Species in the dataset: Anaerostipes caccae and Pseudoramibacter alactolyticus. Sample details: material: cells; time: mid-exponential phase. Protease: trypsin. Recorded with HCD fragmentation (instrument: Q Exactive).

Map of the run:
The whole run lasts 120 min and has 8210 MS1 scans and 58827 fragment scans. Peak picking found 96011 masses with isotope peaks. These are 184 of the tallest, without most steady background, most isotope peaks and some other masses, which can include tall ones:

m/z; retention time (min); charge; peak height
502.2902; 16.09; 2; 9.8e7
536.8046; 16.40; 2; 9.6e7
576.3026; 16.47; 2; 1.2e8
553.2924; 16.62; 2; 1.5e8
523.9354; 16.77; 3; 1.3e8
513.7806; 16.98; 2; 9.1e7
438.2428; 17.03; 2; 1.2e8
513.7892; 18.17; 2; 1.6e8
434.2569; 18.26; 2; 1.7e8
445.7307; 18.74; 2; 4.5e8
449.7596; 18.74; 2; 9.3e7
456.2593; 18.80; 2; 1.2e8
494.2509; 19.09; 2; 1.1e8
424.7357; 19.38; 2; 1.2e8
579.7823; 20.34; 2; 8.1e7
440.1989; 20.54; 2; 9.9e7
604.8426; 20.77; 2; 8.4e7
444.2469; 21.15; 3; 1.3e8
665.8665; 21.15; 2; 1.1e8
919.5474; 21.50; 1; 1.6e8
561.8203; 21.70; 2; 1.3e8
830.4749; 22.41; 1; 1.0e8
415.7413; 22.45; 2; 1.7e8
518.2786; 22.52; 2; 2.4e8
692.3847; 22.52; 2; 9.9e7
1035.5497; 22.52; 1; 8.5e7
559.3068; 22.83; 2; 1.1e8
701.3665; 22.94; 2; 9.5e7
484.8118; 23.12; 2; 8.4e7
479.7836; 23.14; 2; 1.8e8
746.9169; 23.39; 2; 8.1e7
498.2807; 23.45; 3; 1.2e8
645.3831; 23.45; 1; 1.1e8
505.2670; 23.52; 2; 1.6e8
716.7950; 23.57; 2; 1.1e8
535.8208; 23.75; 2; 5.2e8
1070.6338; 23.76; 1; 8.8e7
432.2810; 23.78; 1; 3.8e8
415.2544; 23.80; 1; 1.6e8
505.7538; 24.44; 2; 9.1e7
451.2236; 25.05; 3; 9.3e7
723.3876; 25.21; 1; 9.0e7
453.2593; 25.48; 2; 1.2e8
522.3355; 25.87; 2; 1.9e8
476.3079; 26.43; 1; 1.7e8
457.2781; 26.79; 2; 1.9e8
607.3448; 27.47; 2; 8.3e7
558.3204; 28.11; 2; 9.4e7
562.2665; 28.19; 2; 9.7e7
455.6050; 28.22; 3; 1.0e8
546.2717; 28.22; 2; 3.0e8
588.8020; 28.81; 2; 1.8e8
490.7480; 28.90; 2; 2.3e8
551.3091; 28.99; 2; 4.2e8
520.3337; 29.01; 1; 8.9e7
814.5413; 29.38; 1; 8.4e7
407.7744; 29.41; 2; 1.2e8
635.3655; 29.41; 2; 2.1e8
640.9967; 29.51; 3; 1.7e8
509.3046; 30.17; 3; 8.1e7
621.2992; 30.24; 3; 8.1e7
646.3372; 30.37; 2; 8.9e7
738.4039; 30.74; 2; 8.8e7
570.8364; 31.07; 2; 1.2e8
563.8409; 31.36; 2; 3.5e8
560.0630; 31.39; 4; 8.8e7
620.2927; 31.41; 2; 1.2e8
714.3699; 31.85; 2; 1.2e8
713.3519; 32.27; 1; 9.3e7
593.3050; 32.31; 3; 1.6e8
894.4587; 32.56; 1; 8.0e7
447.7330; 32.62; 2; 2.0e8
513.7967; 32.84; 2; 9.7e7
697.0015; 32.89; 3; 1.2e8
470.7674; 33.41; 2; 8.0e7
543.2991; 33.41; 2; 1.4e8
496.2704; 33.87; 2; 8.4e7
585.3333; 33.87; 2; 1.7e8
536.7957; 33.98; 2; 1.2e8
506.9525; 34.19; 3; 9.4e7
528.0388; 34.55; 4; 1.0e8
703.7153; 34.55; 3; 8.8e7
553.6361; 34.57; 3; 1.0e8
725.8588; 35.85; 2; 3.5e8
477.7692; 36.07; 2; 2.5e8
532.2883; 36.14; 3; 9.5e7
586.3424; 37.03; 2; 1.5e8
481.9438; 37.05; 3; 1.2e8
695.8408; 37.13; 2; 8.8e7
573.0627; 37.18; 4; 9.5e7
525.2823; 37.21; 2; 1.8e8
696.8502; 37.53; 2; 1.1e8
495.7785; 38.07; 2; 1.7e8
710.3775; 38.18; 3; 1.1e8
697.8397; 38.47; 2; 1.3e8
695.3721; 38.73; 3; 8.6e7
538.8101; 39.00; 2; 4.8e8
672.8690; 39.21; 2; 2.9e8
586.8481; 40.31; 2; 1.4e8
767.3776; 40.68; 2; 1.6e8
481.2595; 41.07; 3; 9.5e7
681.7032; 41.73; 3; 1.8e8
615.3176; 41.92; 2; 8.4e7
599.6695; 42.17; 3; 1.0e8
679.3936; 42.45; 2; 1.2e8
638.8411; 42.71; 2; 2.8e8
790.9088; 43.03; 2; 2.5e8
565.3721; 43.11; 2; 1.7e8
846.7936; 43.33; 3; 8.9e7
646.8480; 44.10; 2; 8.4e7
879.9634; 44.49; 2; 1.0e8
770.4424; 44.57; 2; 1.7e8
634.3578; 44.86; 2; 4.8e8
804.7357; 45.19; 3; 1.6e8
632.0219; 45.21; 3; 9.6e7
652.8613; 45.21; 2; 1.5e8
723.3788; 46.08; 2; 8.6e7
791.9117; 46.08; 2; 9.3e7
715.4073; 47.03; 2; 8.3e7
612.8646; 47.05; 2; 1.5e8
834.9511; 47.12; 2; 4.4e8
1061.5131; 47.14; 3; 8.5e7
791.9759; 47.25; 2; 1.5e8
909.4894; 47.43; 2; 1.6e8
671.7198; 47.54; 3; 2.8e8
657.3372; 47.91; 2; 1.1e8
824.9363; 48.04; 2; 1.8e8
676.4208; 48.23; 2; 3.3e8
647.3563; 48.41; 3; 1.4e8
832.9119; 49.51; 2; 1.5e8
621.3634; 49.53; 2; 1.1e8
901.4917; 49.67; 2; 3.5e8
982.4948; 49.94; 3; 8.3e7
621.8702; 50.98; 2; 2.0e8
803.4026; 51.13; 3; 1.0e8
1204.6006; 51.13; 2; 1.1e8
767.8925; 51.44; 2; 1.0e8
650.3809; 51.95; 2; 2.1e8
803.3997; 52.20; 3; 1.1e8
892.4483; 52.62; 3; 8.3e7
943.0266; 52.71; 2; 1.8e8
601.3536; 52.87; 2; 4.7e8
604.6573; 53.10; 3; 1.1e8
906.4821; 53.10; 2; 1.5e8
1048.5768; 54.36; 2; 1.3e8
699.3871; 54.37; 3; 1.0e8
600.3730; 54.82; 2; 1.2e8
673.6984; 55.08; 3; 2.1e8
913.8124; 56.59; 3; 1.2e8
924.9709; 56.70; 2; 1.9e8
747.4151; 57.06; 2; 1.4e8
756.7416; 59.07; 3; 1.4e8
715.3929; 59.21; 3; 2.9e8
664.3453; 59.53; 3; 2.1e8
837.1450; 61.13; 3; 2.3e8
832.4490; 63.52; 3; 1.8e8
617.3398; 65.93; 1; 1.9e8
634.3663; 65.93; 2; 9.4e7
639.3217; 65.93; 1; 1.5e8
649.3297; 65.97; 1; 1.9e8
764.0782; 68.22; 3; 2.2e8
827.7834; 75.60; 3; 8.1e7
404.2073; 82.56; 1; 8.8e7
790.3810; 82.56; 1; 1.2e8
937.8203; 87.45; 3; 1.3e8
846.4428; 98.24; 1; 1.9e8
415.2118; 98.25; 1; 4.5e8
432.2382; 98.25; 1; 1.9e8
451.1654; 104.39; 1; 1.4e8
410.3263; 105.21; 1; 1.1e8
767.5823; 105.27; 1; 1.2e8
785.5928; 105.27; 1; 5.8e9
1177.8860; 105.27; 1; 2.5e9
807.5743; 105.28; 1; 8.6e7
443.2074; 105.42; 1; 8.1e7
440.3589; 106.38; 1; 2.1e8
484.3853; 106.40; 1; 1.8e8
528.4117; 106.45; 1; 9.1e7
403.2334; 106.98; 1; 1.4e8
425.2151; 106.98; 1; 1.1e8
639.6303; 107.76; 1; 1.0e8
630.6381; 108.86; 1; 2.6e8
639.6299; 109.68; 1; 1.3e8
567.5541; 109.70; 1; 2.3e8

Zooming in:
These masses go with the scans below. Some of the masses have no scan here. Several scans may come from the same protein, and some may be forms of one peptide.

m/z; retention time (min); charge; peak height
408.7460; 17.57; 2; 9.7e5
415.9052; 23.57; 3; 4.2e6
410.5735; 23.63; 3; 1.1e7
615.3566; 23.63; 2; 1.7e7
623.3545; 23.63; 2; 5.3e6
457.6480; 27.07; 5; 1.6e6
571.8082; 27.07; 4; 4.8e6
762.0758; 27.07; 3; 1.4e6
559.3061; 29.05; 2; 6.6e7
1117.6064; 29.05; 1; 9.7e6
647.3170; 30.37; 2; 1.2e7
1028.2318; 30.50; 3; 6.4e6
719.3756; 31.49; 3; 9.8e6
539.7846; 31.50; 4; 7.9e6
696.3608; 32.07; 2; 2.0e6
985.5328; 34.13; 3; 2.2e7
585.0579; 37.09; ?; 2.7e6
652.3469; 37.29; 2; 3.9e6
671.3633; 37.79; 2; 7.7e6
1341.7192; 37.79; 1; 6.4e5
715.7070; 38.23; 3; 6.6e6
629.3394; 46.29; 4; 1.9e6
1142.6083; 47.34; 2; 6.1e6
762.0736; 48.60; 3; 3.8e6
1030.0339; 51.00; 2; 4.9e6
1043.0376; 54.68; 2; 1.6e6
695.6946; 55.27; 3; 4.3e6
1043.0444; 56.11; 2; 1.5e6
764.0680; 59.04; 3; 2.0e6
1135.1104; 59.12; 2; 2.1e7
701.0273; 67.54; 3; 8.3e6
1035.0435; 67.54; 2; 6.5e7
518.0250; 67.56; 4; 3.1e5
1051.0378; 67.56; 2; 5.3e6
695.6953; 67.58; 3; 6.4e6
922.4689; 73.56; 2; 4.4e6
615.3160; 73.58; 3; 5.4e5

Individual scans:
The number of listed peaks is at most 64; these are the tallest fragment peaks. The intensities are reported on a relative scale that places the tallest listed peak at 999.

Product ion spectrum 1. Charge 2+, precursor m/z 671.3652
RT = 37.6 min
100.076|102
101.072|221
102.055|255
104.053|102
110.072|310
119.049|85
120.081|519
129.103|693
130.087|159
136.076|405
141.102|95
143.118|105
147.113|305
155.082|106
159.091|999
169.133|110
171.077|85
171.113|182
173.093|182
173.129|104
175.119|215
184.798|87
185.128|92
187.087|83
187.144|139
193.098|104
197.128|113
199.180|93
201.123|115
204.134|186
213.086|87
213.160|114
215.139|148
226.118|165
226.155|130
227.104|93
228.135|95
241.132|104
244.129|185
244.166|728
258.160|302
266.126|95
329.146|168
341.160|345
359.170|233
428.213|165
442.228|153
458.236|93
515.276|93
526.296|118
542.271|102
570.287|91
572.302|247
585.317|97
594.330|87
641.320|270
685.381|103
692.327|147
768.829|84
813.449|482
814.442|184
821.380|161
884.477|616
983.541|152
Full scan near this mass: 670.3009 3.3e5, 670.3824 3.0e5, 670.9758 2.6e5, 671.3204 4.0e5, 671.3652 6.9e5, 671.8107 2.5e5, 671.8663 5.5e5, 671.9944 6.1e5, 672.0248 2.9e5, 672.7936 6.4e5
Leading candidate: ATWVAGALGGVDPK
Chance of being right: 0.99
Alternative assignments: none
Protein: Acetyl-CoA acetyltransferase (ANACAC_00256, B0M9N4, Anaerostipes caccae)
Fragment assignments: 147.113 is y1, 244.166 is y2, 515.276 is y5, 572.302 is y6, 685.381 is y7, 813.449 is y9, 585.317 is y12^2, 173.093 is b2, 359.170 is b3, 458.236 is b4, 884.477 is b10, 983.541 is b11, 129.103 is y1-H2O, 130.087 is y1-NH3, 226.155 is y2-H2O, 155.082 is b2-H2O, 341.160 is b3-H2O, 228.135 is VAG internal, 329.146 is GGVD internal, 159.091 is immonium W

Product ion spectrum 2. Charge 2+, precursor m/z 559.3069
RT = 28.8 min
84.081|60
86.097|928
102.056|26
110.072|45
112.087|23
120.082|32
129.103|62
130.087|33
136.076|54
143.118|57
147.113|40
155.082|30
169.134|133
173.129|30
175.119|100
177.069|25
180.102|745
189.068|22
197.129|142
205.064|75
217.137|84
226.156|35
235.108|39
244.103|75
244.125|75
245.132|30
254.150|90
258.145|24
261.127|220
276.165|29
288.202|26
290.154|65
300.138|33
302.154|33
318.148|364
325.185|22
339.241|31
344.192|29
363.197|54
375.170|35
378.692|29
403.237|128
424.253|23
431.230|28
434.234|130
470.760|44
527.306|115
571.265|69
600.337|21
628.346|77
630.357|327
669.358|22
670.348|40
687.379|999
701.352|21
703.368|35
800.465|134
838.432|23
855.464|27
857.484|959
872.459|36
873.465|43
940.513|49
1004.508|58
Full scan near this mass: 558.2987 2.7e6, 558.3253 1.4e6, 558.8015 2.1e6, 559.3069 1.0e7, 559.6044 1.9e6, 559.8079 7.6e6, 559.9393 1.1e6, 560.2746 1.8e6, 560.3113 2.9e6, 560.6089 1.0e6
Leading candidate: IM(+15.99)GIGPVASTR
Chance of being right: 0.99
Alternative assignments: none
Protein: Acetyl-CoA acetyltransferase (ANACAC_00256, B0M9N4, Anaerostipes caccae)
Fragment assignments: 175.119 is y1, 276.165 is y2, 363.197 is y3, 434.234 is y4, 630.357 is y6, 687.379 is y7, 344.192 is y7^2, 800.465 is y8, 857.484 is y9, 1004.508 is y10, 261.127 is b2, 318.148 is b3, 431.230 is b4, 669.358 is y7-H2O, 670.348 is y7-NH3, 940.513 is y10-CH4SO, 197.129 is b2-CH4SO, 254.150 is b3-CH4SO, 300.138 is b3-H2O, 424.253 is b5-CH4SO, 290.154 is a3, 403.237 is a4, 527.306 is p-CH4SO^2, 155.082 is GP internal, 177.069 is M(+15.99)G-CO internal, 205.064 is M(+15.99)G internal, 258.145 is VAS internal, 325.185 is GIGP internal, 375.170 is M(+15.99)GIG internal, 86.097 is immonium L/I, 112.087 is immonium R-NH3

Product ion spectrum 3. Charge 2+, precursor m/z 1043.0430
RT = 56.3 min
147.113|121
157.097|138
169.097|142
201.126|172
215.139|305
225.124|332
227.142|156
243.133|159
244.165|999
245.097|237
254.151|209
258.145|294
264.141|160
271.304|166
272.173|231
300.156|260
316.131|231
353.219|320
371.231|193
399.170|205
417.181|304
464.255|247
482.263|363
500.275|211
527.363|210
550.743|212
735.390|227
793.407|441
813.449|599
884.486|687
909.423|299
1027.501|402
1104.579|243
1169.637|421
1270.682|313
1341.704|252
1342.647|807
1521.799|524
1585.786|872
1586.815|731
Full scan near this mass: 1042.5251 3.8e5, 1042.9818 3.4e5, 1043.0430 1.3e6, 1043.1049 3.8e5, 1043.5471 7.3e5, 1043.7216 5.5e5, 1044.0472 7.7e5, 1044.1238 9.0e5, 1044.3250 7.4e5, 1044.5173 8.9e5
Compared with scan 1, the neutral mass is about 743.36 Da heavier. Shared peaks include scan 1's y1, y2 and y9.
Leading candidate: ELGVTPM(+15.99)ATWVAGALGGVDPK
Chance of being right: 0.99
Alternative assignments: none
Protein: Acetyl-CoA acetyltransferase (ANACAC_00256, B0M9N4, Anaerostipes caccae)
Fragment assignments: 147.113 is y1, 244.165 is y2, 813.449 is y9, 884.486 is y10, 1169.637 is y12, 1270.682 is y13, 1341.704 is y14, 1585.786 is y16, 793.407 is y16^2, 243.133 is b2, 300.156 is b3, 500.275 is b5, 227.142 is y2-NH3, 1521.799 is y16-CH4SO, 225.124 is b2-H2O, 482.263 is b5-H2O, 215.139 is a2, 157.097 is GV internal, 245.097 is PM(+15.99) internal, 258.145 is GVT internal, 316.131 is PM(+15.99)A internal, 371.231 is LGVT internal, 417.181 is TPM(+15.99)A internal

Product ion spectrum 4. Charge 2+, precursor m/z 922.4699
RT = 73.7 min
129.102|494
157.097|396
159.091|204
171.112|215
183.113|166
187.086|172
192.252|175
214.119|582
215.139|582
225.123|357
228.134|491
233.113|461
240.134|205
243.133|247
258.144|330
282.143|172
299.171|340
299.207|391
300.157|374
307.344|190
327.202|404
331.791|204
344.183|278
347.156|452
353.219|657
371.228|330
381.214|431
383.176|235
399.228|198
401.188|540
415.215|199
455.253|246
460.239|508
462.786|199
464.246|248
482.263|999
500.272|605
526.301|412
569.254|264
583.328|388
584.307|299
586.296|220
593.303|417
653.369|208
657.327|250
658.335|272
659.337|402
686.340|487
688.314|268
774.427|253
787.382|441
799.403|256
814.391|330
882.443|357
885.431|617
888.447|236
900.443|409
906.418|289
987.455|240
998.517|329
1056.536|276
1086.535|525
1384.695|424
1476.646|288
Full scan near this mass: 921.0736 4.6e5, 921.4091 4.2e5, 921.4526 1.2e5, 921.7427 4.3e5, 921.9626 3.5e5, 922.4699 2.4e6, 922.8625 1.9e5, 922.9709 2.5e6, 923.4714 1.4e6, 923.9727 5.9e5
Relative to scan 3, this peptide measures about 241.15 Da lighter. Recurring here: scan 3's b2, b3 and b5.
Leading candidate: ELGVTPMATWVAGALGGVD
Chance of being right: 0.99
Alternative assignments: none
Protein: Acetyl-CoA acetyltransferase (ANACAC_00256, B0M9N4, Anaerostipes caccae)
Fragment assignments: 233.113 is y2, 347.156 is y4, 460.239 is y5, 659.337 is y8, 243.133 is b2, 300.157 is b3, 399.228 is b4, 500.272 is b5, 799.403 is b8, 900.443 is b9, 1086.535 is b10, 1384.695 is b14, 225.123 is b2-H2O, 282.143 is b3-H2O, 381.214 is b4-H2O, 482.263 is b5-H2O, 882.443 is b9-H2O, 215.139 is a2, 371.228 is a4, 214.119 is GGV internal, 228.134 is VAG internal, 240.134 is GVT-H2O internal, 258.144 is GVT internal, 299.171 is VAGA internal, 327.202 is LGGV internal, 401.188 is TPMA internal, 159.091 is immonium W

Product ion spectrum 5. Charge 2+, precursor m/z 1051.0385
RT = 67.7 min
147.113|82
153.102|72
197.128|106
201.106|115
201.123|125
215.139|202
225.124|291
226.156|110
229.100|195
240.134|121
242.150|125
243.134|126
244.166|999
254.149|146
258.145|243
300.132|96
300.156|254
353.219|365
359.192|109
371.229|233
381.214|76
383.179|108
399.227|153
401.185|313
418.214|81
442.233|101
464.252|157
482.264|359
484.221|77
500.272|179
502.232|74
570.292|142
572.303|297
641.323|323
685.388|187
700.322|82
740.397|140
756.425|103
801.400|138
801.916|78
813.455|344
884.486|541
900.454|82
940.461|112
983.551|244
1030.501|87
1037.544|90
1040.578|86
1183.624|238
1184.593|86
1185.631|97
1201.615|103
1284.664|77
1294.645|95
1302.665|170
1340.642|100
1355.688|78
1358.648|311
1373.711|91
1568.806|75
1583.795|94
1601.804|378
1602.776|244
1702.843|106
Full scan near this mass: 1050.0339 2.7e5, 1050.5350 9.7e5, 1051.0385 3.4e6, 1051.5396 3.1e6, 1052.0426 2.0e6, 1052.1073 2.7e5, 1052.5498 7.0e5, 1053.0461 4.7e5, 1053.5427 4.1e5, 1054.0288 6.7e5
Against scan 3, the neutral mass is about 15.99 Da heavier. Shared peaks include scan 3's b2, b3, b5, y1, y2, y9 and y10. Moved by the same mass, divided by the ion's charge: that scan's y16 to 1601.804, y16^2 to 801.400.
Leading candidate: ELGVTPMATW(+31.99)VAGALGGVDPK
Chance of being right: 0.90
Alternative assignments: none
Protein: Acetyl-CoA acetyltransferase (ANACAC_00256, B0M9N4, Anaerostipes caccae)
Fragment assignments: 147.113 is y1, 244.166 is y2, 359.192 is y3, 572.303 is y6, 685.388 is y7, 756.425 is y8, 813.455 is y9, 884.486 is y10, 983.551 is y11, 1201.615 is y12, 1302.665 is y13, 1373.711 is y14, 1601.804 is y16, 801.400 is y16^2, 1702.843 is y17, 243.134 is b2, 300.156 is b3, 399.227 is b4, 500.272 is b5, 900.454 is b9, 226.156 is y2-H2O, 1183.624 is y12-H2O, 1184.593 is y12-NH3, 1284.664 is y13-H2O, 1355.688 is y14-H2O, 1583.795 is y16-H2O, 225.124 is b2-H2O, 381.214 is b4-H2O, 482.264 is b5-H2O, 215.139 is a2, 371.229 is a4, 201.106 is PM-CO internal, 201.123 is VT internal, 229.100 is PM internal, 240.134 is GVT-H2O internal, 242.150 is GAL internal, 258.145 is GVT internal, 401.185 is TPMA internal

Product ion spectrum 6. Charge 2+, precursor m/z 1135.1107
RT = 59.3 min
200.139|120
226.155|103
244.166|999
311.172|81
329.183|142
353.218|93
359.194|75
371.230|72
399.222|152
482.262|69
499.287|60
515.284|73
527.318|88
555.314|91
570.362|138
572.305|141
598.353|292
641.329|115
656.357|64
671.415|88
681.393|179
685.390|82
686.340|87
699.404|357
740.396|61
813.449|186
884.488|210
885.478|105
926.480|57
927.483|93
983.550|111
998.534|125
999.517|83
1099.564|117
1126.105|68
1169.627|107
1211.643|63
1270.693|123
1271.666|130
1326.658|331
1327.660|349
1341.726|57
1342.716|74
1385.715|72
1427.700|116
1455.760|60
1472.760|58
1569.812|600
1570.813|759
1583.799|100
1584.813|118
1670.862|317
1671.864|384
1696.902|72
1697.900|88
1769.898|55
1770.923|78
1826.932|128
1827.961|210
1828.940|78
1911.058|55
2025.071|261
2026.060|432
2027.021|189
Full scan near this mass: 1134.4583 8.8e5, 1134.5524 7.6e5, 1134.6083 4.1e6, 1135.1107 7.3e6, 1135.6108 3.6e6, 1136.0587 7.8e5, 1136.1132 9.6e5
Leading candidate: AKELGVTPMATWVAGALGGVDPK with an M+1 precursor
Chance of being right: 0.99
Alternative assignments: none
Protein: Acetyl-CoA acetyltransferase (ANACAC_00256, B0M9N4, Anaerostipes caccae)
Fragment assignments: 244.166 is y2, 359.194 is y3, 515.284 is y5, 572.305 is y6, 685.390 is y7, 813.449 is y9, 884.488 is y10, 983.550 is y11, 1169.627 is y12, 1270.693 is y13, 1341.726 is y14, 1472.760 is y15, 1569.812 is y16, 1670.862 is y17, 885.478 is y18^2, 1826.932 is y19, 200.139 is b2, 329.183 is b3, 499.287 is b5, 598.353 is b6, 699.404 is b7, 927.483 is b9, 998.534 is b10, 1099.564 is b11, 1455.760 is b14, 1696.902 is b17, 2025.071 is b21, 226.155 is y2-H2O, 311.172 is b3-H2O, 482.262 is b5-NH3, 681.393 is b7-H2O, 570.362 is a6, 1126.105 is p-NH3^2, 353.218 is KEL-H2O internal, 371.230 is KEL internal, 399.222 is ELGV internal, 1570.813 is y16 isotope, 1671.864 is y17 isotope, 1697.900 is b17 isotope, 2026.060 is b21 isotope

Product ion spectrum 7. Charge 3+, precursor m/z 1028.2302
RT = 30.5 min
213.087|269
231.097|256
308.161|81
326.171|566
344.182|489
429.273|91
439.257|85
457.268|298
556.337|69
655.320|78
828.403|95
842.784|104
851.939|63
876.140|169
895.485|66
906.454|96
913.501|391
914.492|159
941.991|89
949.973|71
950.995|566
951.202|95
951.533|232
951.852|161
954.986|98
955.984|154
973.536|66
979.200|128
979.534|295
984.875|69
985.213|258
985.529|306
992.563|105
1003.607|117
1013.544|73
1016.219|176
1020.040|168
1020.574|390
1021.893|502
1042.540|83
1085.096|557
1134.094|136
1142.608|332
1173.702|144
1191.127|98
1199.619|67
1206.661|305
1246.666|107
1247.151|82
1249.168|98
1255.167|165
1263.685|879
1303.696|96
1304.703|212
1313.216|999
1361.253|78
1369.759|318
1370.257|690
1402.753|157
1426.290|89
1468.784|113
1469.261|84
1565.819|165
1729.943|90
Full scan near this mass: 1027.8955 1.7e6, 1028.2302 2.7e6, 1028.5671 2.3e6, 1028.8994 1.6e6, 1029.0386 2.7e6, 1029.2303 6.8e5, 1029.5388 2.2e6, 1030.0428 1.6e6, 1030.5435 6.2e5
Leading candidate: ETIIVNKDEGPRPGTTAEGISGLRPAFKK with an M+1 precursor
Chance of being right: 0.90
Alternative assignments: none
Protein: Acetyl-CoA acetyltransferase (ANACAC_00256, B0M9N4, Anaerostipes caccae)
Fragment assignments: 1003.607 is y9, 1173.702 is y11, 1729.943 is y17, 1020.574 is y20^2, 1085.096 is y21^2, 1142.608 is y22^2, 1206.661 is y23^2, 1263.685 is y24^2, 1313.216 is y25^2, 1369.759 is y26^2, 1426.290 is y27^2, 951.202 is y27^3, 231.097 is b2, 344.182 is b3, 457.268 is b4, 556.337 is b5, 913.501 is b8, 1042.540 is b9, 954.986 is b18^2, 1246.666 is b24^2, 1134.094 is y22-NH3^2, 1255.167 is y24-NH3^2, 1304.703 is y25-NH3^2, 1361.253 is y26-NH3^2, 213.087 is b2-H2O, 326.171 is b3-H2O, 439.257 is b4-H2O, 895.485 is b8-H2O, 429.273 is a4, 1021.893 is p-H2O^3, 951.533 is y27^3 isotope, 1370.257 is y26^2 isotope

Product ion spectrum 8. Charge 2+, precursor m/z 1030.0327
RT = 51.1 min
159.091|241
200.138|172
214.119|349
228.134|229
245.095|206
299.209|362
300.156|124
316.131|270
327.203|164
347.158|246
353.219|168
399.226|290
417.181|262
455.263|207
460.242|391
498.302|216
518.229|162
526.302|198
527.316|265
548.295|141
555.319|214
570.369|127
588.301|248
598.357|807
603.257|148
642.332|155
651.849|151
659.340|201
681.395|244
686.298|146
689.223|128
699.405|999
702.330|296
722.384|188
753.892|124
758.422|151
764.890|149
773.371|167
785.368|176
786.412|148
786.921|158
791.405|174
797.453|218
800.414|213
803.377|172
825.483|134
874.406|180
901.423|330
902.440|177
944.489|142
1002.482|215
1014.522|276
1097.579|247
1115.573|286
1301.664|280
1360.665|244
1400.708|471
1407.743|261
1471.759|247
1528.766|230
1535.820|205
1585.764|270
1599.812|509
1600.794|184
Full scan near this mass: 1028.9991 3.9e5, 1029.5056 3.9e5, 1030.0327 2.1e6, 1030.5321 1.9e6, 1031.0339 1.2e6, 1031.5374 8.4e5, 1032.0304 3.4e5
Compared with scan 4, this peptide measures about 215.13 Da heavier. The peaks in common include that scan's y4, y5 and y8. Moved by the same mass: that scan's b8 to 1014.522 (b10 here), b9 to 1115.573 (b11 here), b10 to 1301.664 (b12 here), b14 to 1599.812 (b16 here).
Leading candidate: AKELGVTPM(+15.99)ATWVAGALGGVD
Chance of being right: 0.90
Alternative assignments: AKELGVTP(+15.99)MATWVAGALGGVD, probability 0.10
Positional isomers that this scan does not fully resolve.
Protein: Acetyl-CoA acetyltransferase (ANACAC_00256, B0M9N4, Anaerostipes caccae)
Fragment assignments (top candidate): 347.158 is y4, 460.242 is y5, 588.301 is y7, 659.340 is y8, 944.489 is y10, 1360.665 is y14, 200.138 is b2, 598.357 is b6, 699.405 is b7, 1014.522 is b10, 1115.573 is b11, 1301.664 is b12, 1400.708 is b13, 1471.759 is b14, 1528.766 is b15, 764.890 is b15^2, 1599.812 is b16, 800.414 is b16^2, 681.395 is b7-H2O, 1097.579 is b11-H2O, 642.332 is b12-H2O^2, 1535.820 is b16-CH4SO, 791.405 is b16-H2O^2, 214.119 is GGV internal, 228.134 is VAG internal, 245.095 is PM(+15.99) internal, 300.156 is ELG internal, 316.131 is PM(+15.99)A internal, 327.203 is LGGV internal, 399.226 is ELGV internal, 417.181 is TPM(+15.99)A internal, 603.257 is PM(+15.99)ATW internal, 702.330 is PM(+15.99)ATWV internal, 159.091 is immonium W

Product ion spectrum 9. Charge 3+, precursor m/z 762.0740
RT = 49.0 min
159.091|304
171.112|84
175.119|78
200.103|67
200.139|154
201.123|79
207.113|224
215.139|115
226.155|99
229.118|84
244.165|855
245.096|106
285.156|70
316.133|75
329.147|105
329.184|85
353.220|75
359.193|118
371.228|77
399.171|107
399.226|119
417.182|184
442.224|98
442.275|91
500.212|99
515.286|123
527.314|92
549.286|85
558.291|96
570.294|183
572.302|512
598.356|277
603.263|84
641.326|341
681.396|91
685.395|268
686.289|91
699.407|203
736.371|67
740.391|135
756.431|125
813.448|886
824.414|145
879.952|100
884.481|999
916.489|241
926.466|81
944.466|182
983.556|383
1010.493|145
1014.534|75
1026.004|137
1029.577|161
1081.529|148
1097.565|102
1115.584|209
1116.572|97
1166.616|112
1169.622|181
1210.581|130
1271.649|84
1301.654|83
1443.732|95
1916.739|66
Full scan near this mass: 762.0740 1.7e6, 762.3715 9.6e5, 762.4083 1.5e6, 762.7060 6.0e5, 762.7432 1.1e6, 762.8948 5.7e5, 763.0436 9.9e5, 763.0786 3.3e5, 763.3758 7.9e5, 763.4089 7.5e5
Against scan 3, the neutral mass is about 199.13 Da heavier. The peaks in common include that scan's y2, y9, y10 and y12. Shifted by that mass: scan 3's b5 to 699.407 (b7 here).
Leading candidate: AKELGVTPM(+15.99)ATWVAGALGGVDPK
Chance of being right: 0.99
Alternative assignments: none
Protein: Acetyl-CoA acetyltransferase (ANACAC_00256, B0M9N4, Anaerostipes caccae)
Fragment assignments: 244.165 is y2, 359.193 is y3, 515.286 is y5, 572.302 is y6, 685.395 is y7, 756.431 is y8, 813.448 is y9, 884.481 is y10, 983.556 is y11, 1169.622 is y12, 200.139 is b2, 329.184 is b3, 598.356 is b6, 699.407 is b7, 1014.534 is b10, 1115.584 is b11, 558.291 is b11^2, 1301.654 is b12, 736.371 is b14^2, 226.155 is y2-H2O, 681.396 is b7-H2O, 926.466 is b9-NH3, 1097.565 is b11-H2O, 549.286 is b11-H2O^2, 171.112 is LG internal, 200.103 is AGA internal, 201.123 is VT internal, 245.096 is PM(+15.99) internal, 316.133 is PM(+15.99)A internal, 329.147 is GGVD internal, 353.220 is KEL-H2O internal, 371.228 is KEL internal, 399.226 is ELGV internal, 417.182 is TPM(+15.99)A internal, 603.263 is PM(+15.99)ATW internal, 159.091 is immonium W

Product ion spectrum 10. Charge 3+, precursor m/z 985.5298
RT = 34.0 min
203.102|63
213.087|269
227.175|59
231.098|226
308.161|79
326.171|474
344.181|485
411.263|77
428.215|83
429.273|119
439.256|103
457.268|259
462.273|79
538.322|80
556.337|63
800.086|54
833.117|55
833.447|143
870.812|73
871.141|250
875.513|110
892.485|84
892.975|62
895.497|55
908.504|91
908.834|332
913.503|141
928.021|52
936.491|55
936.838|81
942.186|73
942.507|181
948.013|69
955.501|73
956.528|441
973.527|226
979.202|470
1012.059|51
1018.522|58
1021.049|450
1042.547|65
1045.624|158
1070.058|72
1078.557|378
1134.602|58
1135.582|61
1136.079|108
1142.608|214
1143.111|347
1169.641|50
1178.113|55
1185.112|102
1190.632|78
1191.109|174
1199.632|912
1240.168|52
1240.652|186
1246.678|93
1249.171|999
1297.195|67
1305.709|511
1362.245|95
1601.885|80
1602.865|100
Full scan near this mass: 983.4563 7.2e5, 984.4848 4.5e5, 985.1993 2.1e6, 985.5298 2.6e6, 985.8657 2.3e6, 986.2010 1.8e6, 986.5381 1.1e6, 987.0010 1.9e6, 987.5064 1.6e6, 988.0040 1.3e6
Leading candidate: ETIIVNKDEGPRPGTTAEGISGLRPAFK with an M+1 precursor
Chance of being right: 0.90
Alternative assignments: none
Protein: Acetyl-CoA acetyltransferase (ANACAC_00256, B0M9N4, Anaerostipes caccae)
Fragment assignments: 462.273 is y4, 875.513 is y8, 1045.624 is y10, 1601.885 is y16, 928.021 is y18^2, 956.528 is y19^2, 1021.049 is y20^2, 1078.557 is y21^2, 1142.608 is y22^2, 1199.632 is y23^2, 1249.171 is y24^2, 1305.709 is y25^2, 870.812 is y25^3, 1362.245 is y26^2, 908.504 is y26^3, 942.186 is y27^3, 231.098 is b2, 344.181 is b3, 457.268 is b4, 556.337 is b5, 913.503 is b8, 1042.547 is b9, 1246.678 is b24^2, 948.013 is y19-NH3^2, 1070.058 is y21-NH3^2, 1190.632 is y23-H2O^2, 1191.109 is y23-NH3^2, 1240.168 is y24-H2O^2, 1240.652 is y24-NH3^2, 1297.195 is y25-NH3^2, 213.087 is b2-H2O, 326.171 is b3-H2O, 439.256 is b4-H2O, 538.322 is b5-H2O, 895.497 is b8-H2O, 203.102 is a2, 429.273 is a4, 979.202 is p-H2O^3, 227.175 is II internal, 428.215 is PGTTA internal, 871.141 is y25^3 isotope, 908.834 is y26^3 isotope, 1143.111 is y22^2 isotope

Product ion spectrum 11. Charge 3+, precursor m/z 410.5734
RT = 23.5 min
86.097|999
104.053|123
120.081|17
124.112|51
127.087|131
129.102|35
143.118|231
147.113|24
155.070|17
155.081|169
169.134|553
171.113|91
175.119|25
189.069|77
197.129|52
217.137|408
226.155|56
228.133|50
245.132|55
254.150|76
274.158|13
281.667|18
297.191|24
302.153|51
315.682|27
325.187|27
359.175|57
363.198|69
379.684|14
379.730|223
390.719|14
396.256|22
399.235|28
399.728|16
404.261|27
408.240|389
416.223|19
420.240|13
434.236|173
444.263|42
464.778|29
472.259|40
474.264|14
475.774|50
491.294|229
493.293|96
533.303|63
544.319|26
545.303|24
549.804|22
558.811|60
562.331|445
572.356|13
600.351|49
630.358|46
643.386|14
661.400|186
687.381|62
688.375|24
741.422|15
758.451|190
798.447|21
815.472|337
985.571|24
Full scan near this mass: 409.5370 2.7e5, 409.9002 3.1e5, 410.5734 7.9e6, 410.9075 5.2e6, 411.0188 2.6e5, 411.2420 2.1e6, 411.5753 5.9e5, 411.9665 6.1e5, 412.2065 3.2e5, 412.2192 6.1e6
Leading candidate: IMGIGPVASTRK
Chance of being right: 0.99
Alternative assignments: none
Protein: Acetyl-CoA acetyltransferase (ANACAC_00256, B0M9N4, Anaerostipes caccae)
Fragment assignments: 147.113 is y1, 404.261 is y3, 491.294 is y4, 562.331 is y5, 281.667 is y5^2, 661.400 is y6, 758.451 is y7, 379.730 is y7^2, 815.472 is y8, 408.240 is y8^2, 464.778 is y9^2, 985.571 is y10, 493.293 is y10^2, 558.811 is y11^2, 245.132 is b2, 302.153 is b3, 472.259 is b5, 129.102 is y1-H2O, 474.264 is y4-NH3, 544.319 is y5-H2O, 545.303 is y5-NH3, 643.386 is y6-H2O, 741.422 is y7-NH3, 798.447 is y8-NH3, 399.235 is y8-H2O^2, 399.728 is y8-NH3^2, 549.804 is y11-H2O^2, 217.137 is a2, 274.158 is a3, 444.263 is a5, 127.087 is GP-CO internal, 143.118 is GI-CO internal, 155.081 is GP internal, 169.134 is PV-CO internal, 171.113 is GI internal, 189.069 is MG internal, 197.129 is PV internal, 228.133 is GIG internal, 254.150 is GPV internal, 325.187 is GIGP internal, 359.175 is MGIG internal, 416.223 is ASTR internal, 86.097 is immonium L/I, 104.053 is immonium M

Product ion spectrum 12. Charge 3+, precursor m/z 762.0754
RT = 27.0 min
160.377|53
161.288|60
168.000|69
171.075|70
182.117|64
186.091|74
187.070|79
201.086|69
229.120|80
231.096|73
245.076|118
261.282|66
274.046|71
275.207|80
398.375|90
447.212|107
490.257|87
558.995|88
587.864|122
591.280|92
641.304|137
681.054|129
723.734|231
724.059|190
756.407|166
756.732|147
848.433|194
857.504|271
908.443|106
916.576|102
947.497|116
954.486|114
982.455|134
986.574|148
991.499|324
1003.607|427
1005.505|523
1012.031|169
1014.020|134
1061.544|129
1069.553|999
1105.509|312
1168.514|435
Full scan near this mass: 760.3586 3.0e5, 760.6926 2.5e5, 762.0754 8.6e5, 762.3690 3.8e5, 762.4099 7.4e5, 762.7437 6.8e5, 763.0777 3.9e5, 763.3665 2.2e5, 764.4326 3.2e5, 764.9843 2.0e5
Leading candidate: DEGPRPGTTAEGISGLRPAFKK
Chance of being right: 0.90
Alternative assignments: none
Protein: Acetyl-CoA acetyltransferase (ANACAC_00256, B0M9N4, Anaerostipes caccae)
Fragment assignments: 275.207 is y2, 916.576 is y8, 1003.607 is y9, 723.734 is y21^3, 245.076 is b2, 982.455 is b10, 1168.514 is b12, 641.304 is b13^2, 1005.505 is b20^2, 1069.553 is b21^2, 986.574 is y9-NH3, 447.212 is b9-H2O^2, 756.407 is p-NH3^3, 187.070 is EG internal, 201.086 is AE internal

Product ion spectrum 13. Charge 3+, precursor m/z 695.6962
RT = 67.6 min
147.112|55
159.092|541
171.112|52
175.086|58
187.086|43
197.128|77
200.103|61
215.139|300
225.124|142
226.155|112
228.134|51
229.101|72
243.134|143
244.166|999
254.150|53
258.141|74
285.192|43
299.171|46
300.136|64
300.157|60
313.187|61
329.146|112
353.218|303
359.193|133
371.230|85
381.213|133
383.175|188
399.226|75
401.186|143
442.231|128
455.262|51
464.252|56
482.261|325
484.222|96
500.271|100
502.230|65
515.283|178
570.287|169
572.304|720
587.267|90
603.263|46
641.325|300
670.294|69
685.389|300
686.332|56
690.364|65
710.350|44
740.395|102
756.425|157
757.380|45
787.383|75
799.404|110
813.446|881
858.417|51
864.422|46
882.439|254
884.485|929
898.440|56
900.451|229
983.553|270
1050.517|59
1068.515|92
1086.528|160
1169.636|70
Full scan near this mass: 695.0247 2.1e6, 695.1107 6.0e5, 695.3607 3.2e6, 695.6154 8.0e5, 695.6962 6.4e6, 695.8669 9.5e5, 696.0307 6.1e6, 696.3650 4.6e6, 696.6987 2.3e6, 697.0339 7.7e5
Same neutral mass as scan 3, at another charge, but 11 min later. Recurring here: scan 3's b2, b3, b5, y1, y2, y9, y10 and y12.
Leading candidate: ELGVTPM(+15.99)ATWVAGALGGVDPK
Chance of being right: 0.75
Alternative assignments: ELGVTPMATW(+15.99)VAGALGGVDPK, probability 0.20
Positional isomers that this scan does not fully resolve.
Protein: Acetyl-CoA acetyltransferase (ANACAC_00256, B0M9N4, Anaerostipes caccae)
Fragment assignments (top candidate): 147.112 is y1, 244.166 is y2, 359.193 is y3, 515.283 is y5, 572.304 is y6, 685.389 is y7, 756.425 is y8, 813.446 is y9, 884.485 is y10, 983.553 is y11, 1169.636 is y12, 243.134 is b2, 300.157 is b3, 399.226 is b4, 500.271 is b5, 226.155 is y2-H2O, 225.124 is b2-H2O, 381.213 is b4-H2O, 482.261 is b5-H2O, 898.440 is b9-H2O, 215.139 is a2, 371.230 is a4, 171.112 is LG internal, 200.103 is AGA internal, 228.134 is VAG internal, 299.171 is VAGA internal, 313.187 is AGAL internal, 329.146 is GGVD internal, 603.263 is PM(+15.99)ATW internal, 159.092 is immonium W

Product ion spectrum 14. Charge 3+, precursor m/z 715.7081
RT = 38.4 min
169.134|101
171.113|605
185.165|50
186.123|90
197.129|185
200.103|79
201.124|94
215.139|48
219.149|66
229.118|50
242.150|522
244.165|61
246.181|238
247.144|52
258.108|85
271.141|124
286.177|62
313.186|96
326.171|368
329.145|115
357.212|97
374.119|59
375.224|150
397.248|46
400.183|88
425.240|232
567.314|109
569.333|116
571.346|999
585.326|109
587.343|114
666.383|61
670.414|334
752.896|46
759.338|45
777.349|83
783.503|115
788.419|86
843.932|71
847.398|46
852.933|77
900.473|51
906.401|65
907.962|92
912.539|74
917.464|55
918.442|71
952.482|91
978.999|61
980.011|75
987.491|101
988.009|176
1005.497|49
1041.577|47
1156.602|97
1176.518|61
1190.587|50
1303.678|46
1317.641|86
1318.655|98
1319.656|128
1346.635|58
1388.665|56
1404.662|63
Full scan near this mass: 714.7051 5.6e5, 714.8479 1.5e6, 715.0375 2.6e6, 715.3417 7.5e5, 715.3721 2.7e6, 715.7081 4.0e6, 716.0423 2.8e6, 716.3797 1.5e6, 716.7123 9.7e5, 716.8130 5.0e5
Leading candidate: unidentified

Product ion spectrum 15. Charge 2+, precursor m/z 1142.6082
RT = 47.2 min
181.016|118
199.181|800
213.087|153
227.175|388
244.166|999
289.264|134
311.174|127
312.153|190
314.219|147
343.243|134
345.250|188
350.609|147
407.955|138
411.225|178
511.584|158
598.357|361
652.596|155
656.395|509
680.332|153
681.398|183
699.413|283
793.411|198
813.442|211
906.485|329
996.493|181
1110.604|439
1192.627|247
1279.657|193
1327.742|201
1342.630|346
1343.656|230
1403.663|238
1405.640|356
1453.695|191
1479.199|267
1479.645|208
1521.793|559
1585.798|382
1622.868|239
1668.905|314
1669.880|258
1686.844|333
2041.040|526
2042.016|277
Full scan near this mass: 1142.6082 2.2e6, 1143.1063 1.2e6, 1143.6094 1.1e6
Same neutral mass as scan 9, at another charge, but 2 min earlier. The peaks in common include scan 9's b6, b7, y2 and y9.
Leading candidate: AKELGVTPM(+15.99)ATWVAGALGGVDPK
Chance of being right: 0.60
Alternative assignments: something unlisted, probability 0.40
Protein: Acetyl-CoA acetyltransferase (ANACAC_00256, B0M9N4, Anaerostipes caccae), if the peptide is right
Fragment assignments: 244.166 is y2, 813.442 is y9, 1585.798 is y16, 793.411 is y16^2, 1686.844 is y17, 598.357 is b6, 699.413 is b7, 2041.040 is b21, 311.174 is b3-H2O, 312.153 is b3-NH3, 681.398 is b7-H2O, 1110.604 is p-CH4SO^2

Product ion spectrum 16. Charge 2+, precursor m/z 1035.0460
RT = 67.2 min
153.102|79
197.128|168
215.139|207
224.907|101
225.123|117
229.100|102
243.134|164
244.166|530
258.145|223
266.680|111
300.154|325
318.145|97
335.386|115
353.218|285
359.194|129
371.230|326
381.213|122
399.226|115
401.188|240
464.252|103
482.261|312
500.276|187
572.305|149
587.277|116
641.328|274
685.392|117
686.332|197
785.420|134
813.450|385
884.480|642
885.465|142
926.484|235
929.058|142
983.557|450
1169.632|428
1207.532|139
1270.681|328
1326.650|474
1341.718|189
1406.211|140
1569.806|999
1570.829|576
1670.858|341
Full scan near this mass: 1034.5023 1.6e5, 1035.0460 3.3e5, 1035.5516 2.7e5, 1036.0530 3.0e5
Compared with scan 3, the neutral mass is about 15.99 Da lighter. The peaks in common include that scan's b3, b5, y2, y9, y10, y12, y13 and y14. Shifted by that mass, divided by the ion's charge: scan 3's y16 to 1569.806, y16^2 to 785.420.
Leading candidate: ELGVTPMATWVAGALGGVDPK
Chance of being right: 0.99
Alternative assignments: none
Protein: Acetyl-CoA acetyltransferase (ANACAC_00256, B0M9N4, Anaerostipes caccae)
Fragment assignments: 244.166 is y2, 359.194 is y3, 572.305 is y6, 685.392 is y7, 813.450 is y9, 884.480 is y10, 983.557 is y11, 1169.632 is y12, 1270.681 is y13, 1341.718 is y14, 1569.806 is y16, 785.420 is y16^2, 1670.858 is y17, 885.465 is y18^2, 243.134 is b2, 300.154 is b3, 399.226 is b4, 500.276 is b5, 225.123 is b2-H2O, 381.213 is b4-H2O, 482.261 is b5-H2O, 215.139 is a2, 371.230 is a4, 229.100 is PM internal, 258.145 is GVT internal, 401.188 is TPMA internal, 686.332 is PMATWV internal

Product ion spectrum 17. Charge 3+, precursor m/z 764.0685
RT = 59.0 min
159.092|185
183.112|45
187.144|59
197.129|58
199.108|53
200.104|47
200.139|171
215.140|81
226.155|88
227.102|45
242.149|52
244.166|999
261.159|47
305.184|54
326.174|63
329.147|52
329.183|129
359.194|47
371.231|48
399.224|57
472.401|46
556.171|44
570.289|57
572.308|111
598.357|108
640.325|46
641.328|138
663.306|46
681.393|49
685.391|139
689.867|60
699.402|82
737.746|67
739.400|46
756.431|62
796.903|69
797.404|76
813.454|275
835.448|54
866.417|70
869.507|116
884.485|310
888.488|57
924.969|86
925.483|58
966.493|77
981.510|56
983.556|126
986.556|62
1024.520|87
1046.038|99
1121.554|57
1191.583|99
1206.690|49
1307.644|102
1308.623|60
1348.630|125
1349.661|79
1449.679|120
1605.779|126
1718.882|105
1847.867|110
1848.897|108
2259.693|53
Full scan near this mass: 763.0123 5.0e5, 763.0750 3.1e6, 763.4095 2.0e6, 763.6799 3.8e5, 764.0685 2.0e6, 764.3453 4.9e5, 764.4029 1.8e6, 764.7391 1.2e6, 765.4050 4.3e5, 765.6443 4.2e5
Leading candidate: not identified

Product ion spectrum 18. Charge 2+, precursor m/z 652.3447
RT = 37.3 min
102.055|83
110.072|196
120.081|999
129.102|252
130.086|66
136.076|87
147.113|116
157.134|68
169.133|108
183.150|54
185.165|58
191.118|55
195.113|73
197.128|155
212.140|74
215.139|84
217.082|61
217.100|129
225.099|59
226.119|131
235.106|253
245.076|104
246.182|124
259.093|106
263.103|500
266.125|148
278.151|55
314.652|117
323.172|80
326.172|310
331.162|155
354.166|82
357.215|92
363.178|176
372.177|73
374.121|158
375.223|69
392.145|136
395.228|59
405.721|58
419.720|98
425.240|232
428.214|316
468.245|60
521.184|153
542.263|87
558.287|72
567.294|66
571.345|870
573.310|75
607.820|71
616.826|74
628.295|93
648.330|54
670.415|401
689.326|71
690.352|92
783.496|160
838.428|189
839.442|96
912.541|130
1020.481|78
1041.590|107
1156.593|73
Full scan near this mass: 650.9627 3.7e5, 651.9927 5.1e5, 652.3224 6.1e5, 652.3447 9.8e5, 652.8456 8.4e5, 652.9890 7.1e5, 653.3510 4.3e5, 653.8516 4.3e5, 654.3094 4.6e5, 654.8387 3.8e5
Leading candidate: FDEEIVPVEVK
Chance of being right: 0.99
Alternative assignments: none
Protein: Acetyl-CoA acetyltransferase (ANACAC_00256, B0M9N4, Anaerostipes caccae)
Fragment assignments: 147.113 is y1, 246.182 is y2, 375.223 is y3, 571.345 is y5, 670.415 is y6, 783.496 is y7, 912.541 is y8, 1041.590 is y9, 263.103 is b2, 392.145 is b3, 521.184 is b4, 129.102 is y1-H2O, 130.086 is y1-NH3, 357.215 is y3-H2O, 235.106 is a2, 169.133 is VP-CO internal, 197.128 is VP internal, 217.082 is DE-CO internal, 245.076 is DE internal, 259.093 is EE internal, 326.172 is PVE internal, 354.166 is EEI-H2O internal, 372.177 is EEI internal, 374.121 is DEE internal, 425.240 is VPVE internal, 102.055 is immonium E, 120.081 is immonium F

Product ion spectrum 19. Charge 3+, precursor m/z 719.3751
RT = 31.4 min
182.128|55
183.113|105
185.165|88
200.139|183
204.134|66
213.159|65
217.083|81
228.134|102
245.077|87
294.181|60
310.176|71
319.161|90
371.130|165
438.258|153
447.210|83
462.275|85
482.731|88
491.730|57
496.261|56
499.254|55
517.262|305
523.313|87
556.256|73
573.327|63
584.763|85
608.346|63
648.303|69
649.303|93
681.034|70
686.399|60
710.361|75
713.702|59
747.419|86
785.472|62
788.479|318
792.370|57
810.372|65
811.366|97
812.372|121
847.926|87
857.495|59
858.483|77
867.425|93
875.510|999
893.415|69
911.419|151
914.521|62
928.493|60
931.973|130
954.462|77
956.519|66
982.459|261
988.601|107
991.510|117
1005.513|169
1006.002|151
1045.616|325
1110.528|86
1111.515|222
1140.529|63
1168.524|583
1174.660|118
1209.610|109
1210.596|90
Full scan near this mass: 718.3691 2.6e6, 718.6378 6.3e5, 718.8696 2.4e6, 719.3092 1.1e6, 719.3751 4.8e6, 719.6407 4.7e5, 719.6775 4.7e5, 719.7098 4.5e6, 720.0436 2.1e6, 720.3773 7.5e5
Against scan 12, the neutral mass is about 128.10 Da lighter. The peaks in common include that scan's b2, b10, b12 and b20^2. Shifted by that mass, divided by the ion's charge: scan 12's y8 to 788.479 (y7 here), y9 to 875.510 (y8 here), y21^3 to 681.034 (y20^3 here).
Leading candidate: DEGPRPGTTAEGISGLRPAFK
Chance of being right: 0.99
Alternative assignments: none
Protein: Acetyl-CoA acetyltransferase (ANACAC_00256, B0M9N4, Anaerostipes caccae)
Fragment assignments: 294.181 is y2, 183.113 is y3^2, 462.275 is y4, 788.479 is y7, 875.510 is y8, 438.258 is y8^2, 988.601 is y9, 1045.616 is y10, 523.313 is y10^2, 1174.660 is y11, 956.519 is y19^2, 681.034 is y20^3, 245.077 is b2, 810.372 is b8, 911.419 is b9, 982.459 is b10, 491.730 is b10^2, 1111.515 is b11, 556.256 is b11^2, 1168.524 is b12, 584.763 is b12^2, 847.926 is b17^2, 931.973 is b19^2, 1005.513 is b20^2, 857.495 is y8-H2O, 858.483 is y8-NH3, 792.370 is b8-H2O, 893.415 is b9-H2O, 447.210 is b9-H2O^2, 482.731 is b10-H2O^2, 217.083 is a2, 954.462 is a10, 1140.529 is a12, 713.702 is p-NH3^3

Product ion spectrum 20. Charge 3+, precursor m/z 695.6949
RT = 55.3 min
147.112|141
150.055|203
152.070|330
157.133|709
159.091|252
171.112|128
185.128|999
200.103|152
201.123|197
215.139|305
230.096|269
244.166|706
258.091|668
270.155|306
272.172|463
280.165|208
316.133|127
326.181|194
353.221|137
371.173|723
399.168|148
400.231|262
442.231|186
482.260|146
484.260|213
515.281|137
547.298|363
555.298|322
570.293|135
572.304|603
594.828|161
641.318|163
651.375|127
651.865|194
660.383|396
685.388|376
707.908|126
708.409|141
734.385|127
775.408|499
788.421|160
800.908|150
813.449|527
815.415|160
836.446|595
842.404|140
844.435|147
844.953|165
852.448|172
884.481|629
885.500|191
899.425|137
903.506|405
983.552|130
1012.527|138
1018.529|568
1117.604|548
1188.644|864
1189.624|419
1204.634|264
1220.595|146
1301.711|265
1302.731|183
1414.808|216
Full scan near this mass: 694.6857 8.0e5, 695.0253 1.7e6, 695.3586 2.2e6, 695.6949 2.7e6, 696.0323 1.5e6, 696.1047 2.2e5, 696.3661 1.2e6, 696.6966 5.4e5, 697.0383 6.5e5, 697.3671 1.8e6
Same neutral mass as scan 3, at another charge. Shared peaks include that scan's y1, y2, y9 and y10.
Leading candidate: ELGVTPM(+15.99)ATWVAGALGGVDPK
Chance of being right: 0.90
Alternative assignments: none
Protein: Acetyl-CoA acetyltransferase (ANACAC_00256, B0M9N4, Anaerostipes caccae)
Fragment assignments: 147.112 is y1, 244.166 is y2, 515.281 is y5, 572.304 is y6, 685.388 is y7, 813.449 is y9, 884.481 is y10, 983.552 is y11, 482.260 is b5-H2O, 852.448 is b9-CH4SO, 215.139 is a2, 200.103 is AGA internal, 316.133 is PM(+15.99)A internal, 159.091 is immonium W

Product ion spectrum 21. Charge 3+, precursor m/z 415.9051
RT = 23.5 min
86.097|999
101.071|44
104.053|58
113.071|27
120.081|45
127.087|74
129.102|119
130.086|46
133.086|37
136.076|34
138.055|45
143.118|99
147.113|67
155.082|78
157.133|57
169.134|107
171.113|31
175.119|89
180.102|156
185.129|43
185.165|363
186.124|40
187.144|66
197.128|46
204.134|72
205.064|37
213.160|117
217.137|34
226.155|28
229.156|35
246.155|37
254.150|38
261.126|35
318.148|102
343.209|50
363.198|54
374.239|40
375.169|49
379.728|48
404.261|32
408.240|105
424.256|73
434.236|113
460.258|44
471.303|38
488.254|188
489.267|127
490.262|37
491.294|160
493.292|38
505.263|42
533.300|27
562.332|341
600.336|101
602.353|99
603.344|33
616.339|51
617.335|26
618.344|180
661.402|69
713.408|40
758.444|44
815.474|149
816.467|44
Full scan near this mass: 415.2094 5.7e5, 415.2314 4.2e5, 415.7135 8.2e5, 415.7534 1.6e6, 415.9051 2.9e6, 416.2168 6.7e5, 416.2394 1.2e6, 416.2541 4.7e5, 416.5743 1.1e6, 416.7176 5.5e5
Against scan 11, the neutral mass is about 16.00 Da heavier. Shared peaks include scan 11's y4, y5, y6, y7, y7^2, y8, y8^2 and y10^2. Shifted by that mass: scan 11's b2 to 261.126, b3 to 318.148, b5 to 488.254.
Leading candidate: IM(+15.99)GIGPVASTRK
Chance of being right: 0.99
Alternative assignments: none
Protein: Acetyl-CoA acetyltransferase (ANACAC_00256, B0M9N4, Anaerostipes caccae)
Fragment assignments: 147.113 is y1, 404.261 is y3, 491.294 is y4, 246.155 is y4^2, 562.332 is y5, 661.402 is y6, 758.444 is y7, 379.728 is y7^2, 815.474 is y8, 408.240 is y8^2, 493.292 is y10^2, 261.126 is b2, 318.148 is b3, 488.254 is b5, 129.102 is y1-H2O, 130.086 is y1-NH3, 197.128 is b2-CH4SO, 254.150 is b3-CH4SO, 424.256 is b5-CH4SO, 460.258 is a5, 127.087 is GP-CO internal, 143.118 is GI-CO internal, 155.082 is GP internal, 171.113 is GI internal, 205.064 is M(+15.99)G internal, 375.169 is M(+15.99)GIG internal, 86.097 is immonium L/I, 104.053 is immonium M

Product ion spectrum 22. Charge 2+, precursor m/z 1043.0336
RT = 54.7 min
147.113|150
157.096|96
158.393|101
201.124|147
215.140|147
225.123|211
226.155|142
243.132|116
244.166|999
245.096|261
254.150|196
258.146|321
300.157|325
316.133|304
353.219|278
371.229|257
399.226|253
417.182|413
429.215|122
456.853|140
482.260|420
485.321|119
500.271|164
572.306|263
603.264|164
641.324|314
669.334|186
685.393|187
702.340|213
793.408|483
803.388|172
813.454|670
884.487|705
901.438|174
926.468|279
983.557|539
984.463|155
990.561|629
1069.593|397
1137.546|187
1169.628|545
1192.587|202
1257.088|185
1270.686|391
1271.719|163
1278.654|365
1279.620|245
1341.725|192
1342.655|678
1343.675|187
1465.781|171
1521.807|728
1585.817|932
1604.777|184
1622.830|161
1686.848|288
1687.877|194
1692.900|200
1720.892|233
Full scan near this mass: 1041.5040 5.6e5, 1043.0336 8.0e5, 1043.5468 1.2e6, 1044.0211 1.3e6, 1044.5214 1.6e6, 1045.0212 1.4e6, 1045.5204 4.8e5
Same neutral mass as scan 20, at another charge. The peaks in common include scan 20's y1, y2, y6, y7, y9, y10 and y11.
Leading candidate: ELGVTPM(+15.99)ATWVAGALGGVDPK
Chance of being right: 0.90
Alternative assignments: none
Protein: Acetyl-CoA acetyltransferase (ANACAC_00256, B0M9N4, Anaerostipes caccae)
Fragment assignments: 147.113 is y1, 244.166 is y2, 572.306 is y6, 685.393 is y7, 813.454 is y9, 884.487 is y10, 983.557 is y11, 1169.628 is y12, 1270.686 is y13, 1341.725 is y14, 1585.817 is y16, 793.408 is y16^2, 1686.848 is y17, 243.132 is b2, 300.157 is b3, 399.226 is b4, 500.271 is b5, 226.155 is y2-H2O, 1521.807 is y16-CH4SO, 225.123 is b2-H2O, 482.260 is b5-H2O, 215.140 is a2, 371.229 is a4, 157.096 is GV internal, 201.124 is VT internal, 245.096 is PM(+15.99) internal, 258.146 is GVT internal, 316.133 is PM(+15.99)A internal, 417.182 is TPM(+15.99)A internal, 603.264 is PM(+15.99)ATW internal

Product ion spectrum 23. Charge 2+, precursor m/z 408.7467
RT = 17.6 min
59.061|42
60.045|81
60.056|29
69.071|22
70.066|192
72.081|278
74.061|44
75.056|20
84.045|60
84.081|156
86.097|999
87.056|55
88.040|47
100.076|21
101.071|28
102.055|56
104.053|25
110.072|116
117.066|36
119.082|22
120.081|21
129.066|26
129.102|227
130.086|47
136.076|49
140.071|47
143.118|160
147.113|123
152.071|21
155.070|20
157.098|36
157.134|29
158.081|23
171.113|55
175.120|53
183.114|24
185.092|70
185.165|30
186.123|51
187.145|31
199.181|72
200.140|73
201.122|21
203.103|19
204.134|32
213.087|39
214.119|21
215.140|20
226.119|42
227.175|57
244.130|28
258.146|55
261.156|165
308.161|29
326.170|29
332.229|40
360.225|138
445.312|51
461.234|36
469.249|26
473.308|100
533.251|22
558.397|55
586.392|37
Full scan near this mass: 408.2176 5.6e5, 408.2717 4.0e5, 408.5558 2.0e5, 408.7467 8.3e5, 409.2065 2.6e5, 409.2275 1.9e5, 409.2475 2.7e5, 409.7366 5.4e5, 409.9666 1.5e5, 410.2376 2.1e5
Leading candidate: ETIIVNK
Chance of being right: 0.99
Alternative assignments: none
Protein: Acetyl-CoA acetyltransferase (ANACAC_00256, B0M9N4, Anaerostipes caccae)
Fragment assignments: 147.113 is y1, 261.156 is y2, 360.225 is y3, 473.308 is y4, 586.392 is y5, 129.102 is y1-H2O, 130.086 is y1-NH3, 244.130 is y2-NH3, 213.087 is b2-H2O, 326.170 is b3-H2O, 102.055 is a1, 203.103 is a2, 186.123 is VN-CO internal, 187.145 is TI-CO internal, 199.181 is II-CO internal, 214.119 is VN internal, 215.140 is TI internal, 227.175 is II internal, 72.081 is immonium V, 74.061 is immonium T, 84.045 is immonium E-H2O, 84.081 is immonium K-NH3, 86.097 is immonium L/I, 87.056 is immonium N

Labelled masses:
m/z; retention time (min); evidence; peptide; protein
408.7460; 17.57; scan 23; ETIIVNK; Acetyl-CoA acetyltransferase (B0M9N4)
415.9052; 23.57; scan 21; IM(+15.99)GIGPVASTRK; Acetyl-CoA acetyltransferase (B0M9N4)
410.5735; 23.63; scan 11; IMGIGPVASTRK; Acetyl-CoA acetyltransferase (B0M9N4)
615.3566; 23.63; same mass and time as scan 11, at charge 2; IMGIGPVASTRK; Acetyl-CoA acetyltransferase (B0M9N4)
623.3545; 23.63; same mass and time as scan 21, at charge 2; IM(+15.99)GIGPVASTRK; Acetyl-CoA acetyltransferase (B0M9N4)
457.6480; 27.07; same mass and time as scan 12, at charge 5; DEGPRPGTTAEGISGLRPAFKK; Acetyl-CoA acetyltransferase (B0M9N4)
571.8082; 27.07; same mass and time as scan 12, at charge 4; DEGPRPGTTAEGISGLRPAFKK; Acetyl-CoA acetyltransferase (B0M9N4)
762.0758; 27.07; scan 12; DEGPRPGTTAEGISGLRPAFKK; Acetyl-CoA acetyltransferase (B0M9N4)
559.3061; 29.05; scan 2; IM(+15.99)GIGPVASTR; Acetyl-CoA acetyltransferase (B0M9N4)
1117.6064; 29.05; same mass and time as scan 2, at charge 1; IM(+15.99)GIGPVASTR; Acetyl-CoA acetyltransferase (B0M9N4)
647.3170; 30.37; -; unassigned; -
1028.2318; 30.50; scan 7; ETIIVNKDEGPRPGTTAEGISGLRPAFKK with an M+1 precursor; Acetyl-CoA acetyltransferase (B0M9N4)
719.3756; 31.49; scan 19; DEGPRPGTTAEGISGLRPAFK; Acetyl-CoA acetyltransferase (B0M9N4)
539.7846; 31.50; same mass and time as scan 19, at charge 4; DEGPRPGTTAEGISGLRPAFK; Acetyl-CoA acetyltransferase (B0M9N4)
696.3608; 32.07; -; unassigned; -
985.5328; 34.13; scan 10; ETIIVNKDEGPRPGTTAEGISGLRPAFK with an M+1 precursor; Acetyl-CoA acetyltransferase (B0M9N4)
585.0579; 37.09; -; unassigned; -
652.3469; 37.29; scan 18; FDEEIVPVEVK; Acetyl-CoA acetyltransferase (B0M9N4)
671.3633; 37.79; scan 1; ATWVAGALGGVDPK; Acetyl-CoA acetyltransferase (B0M9N4)
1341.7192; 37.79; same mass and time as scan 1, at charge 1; ATWVAGALGGVDPK; Acetyl-CoA acetyltransferase (B0M9N4)
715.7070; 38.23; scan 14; unassigned; -
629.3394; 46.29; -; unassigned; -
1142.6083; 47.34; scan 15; AKELGVTPM(+15.99)ATWVAGALGGVDPK (uncertain); Acetyl-CoA acetyltransferase (B0M9N4), if the peptide is right
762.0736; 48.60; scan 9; AKELGVTPM(+15.99)ATWVAGALGGVDPK; Acetyl-CoA acetyltransferase (B0M9N4)
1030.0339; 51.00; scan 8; AKELGVTPM(+15.99)ATWVAGALGGVD (site uncertain); Acetyl-CoA acetyltransferase (B0M9N4)
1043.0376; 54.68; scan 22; ELGVTPM(+15.99)ATWVAGALGGVDPK; Acetyl-CoA acetyltransferase (B0M9N4)
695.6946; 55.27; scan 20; ELGVTPM(+15.99)ATWVAGALGGVDPK; Acetyl-CoA acetyltransferase (B0M9N4)
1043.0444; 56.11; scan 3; ELGVTPM(+15.99)ATWVAGALGGVDPK; Acetyl-CoA acetyltransferase (B0M9N4)
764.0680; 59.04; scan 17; unassigned; -
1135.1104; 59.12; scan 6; AKELGVTPMATWVAGALGGVDPK with an M+1 precursor; Acetyl-CoA acetyltransferase (B0M9N4)
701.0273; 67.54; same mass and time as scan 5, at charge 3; ELGVTPMATW(+31.99)VAGALGGVDPK; Acetyl-CoA acetyltransferase (B0M9N4)
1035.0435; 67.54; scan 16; ELGVTPMATWVAGALGGVDPK; Acetyl-CoA acetyltransferase (B0M9N4)
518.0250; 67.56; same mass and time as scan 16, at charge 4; ELGVTPMATWVAGALGGVDPK; Acetyl-CoA acetyltransferase (B0M9N4)
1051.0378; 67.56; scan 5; ELGVTPMATW(+31.99)VAGALGGVDPK; Acetyl-CoA acetyltransferase (B0M9N4)
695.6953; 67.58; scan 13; ELGVTPM(+15.99)ATWVAGALGGVDPK (site uncertain); Acetyl-CoA acetyltransferase (B0M9N4)
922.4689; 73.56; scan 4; ELGVTPMATWVAGALGGVD; Acetyl-CoA acetyltransferase (B0M9N4)
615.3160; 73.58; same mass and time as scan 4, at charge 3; ELGVTPMATWVAGALGGVD; Acetyl-CoA acetyltransferase (B0M9N4)

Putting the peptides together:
- Scans 1, 2, 3, 4, 5, 6, 7, 8, 9, 10, 11, 12, 13, 16, 18, 19, 20, 21, 22 and 23: 13 peptides of Acetyl-CoA acetyltransferase (ANACAC_00256, B0M9N4, Anaerostipes caccae). These scans cover residues 196-206, 210-238 and 265-299 of its 393 residues. Scan 15 may belong here too.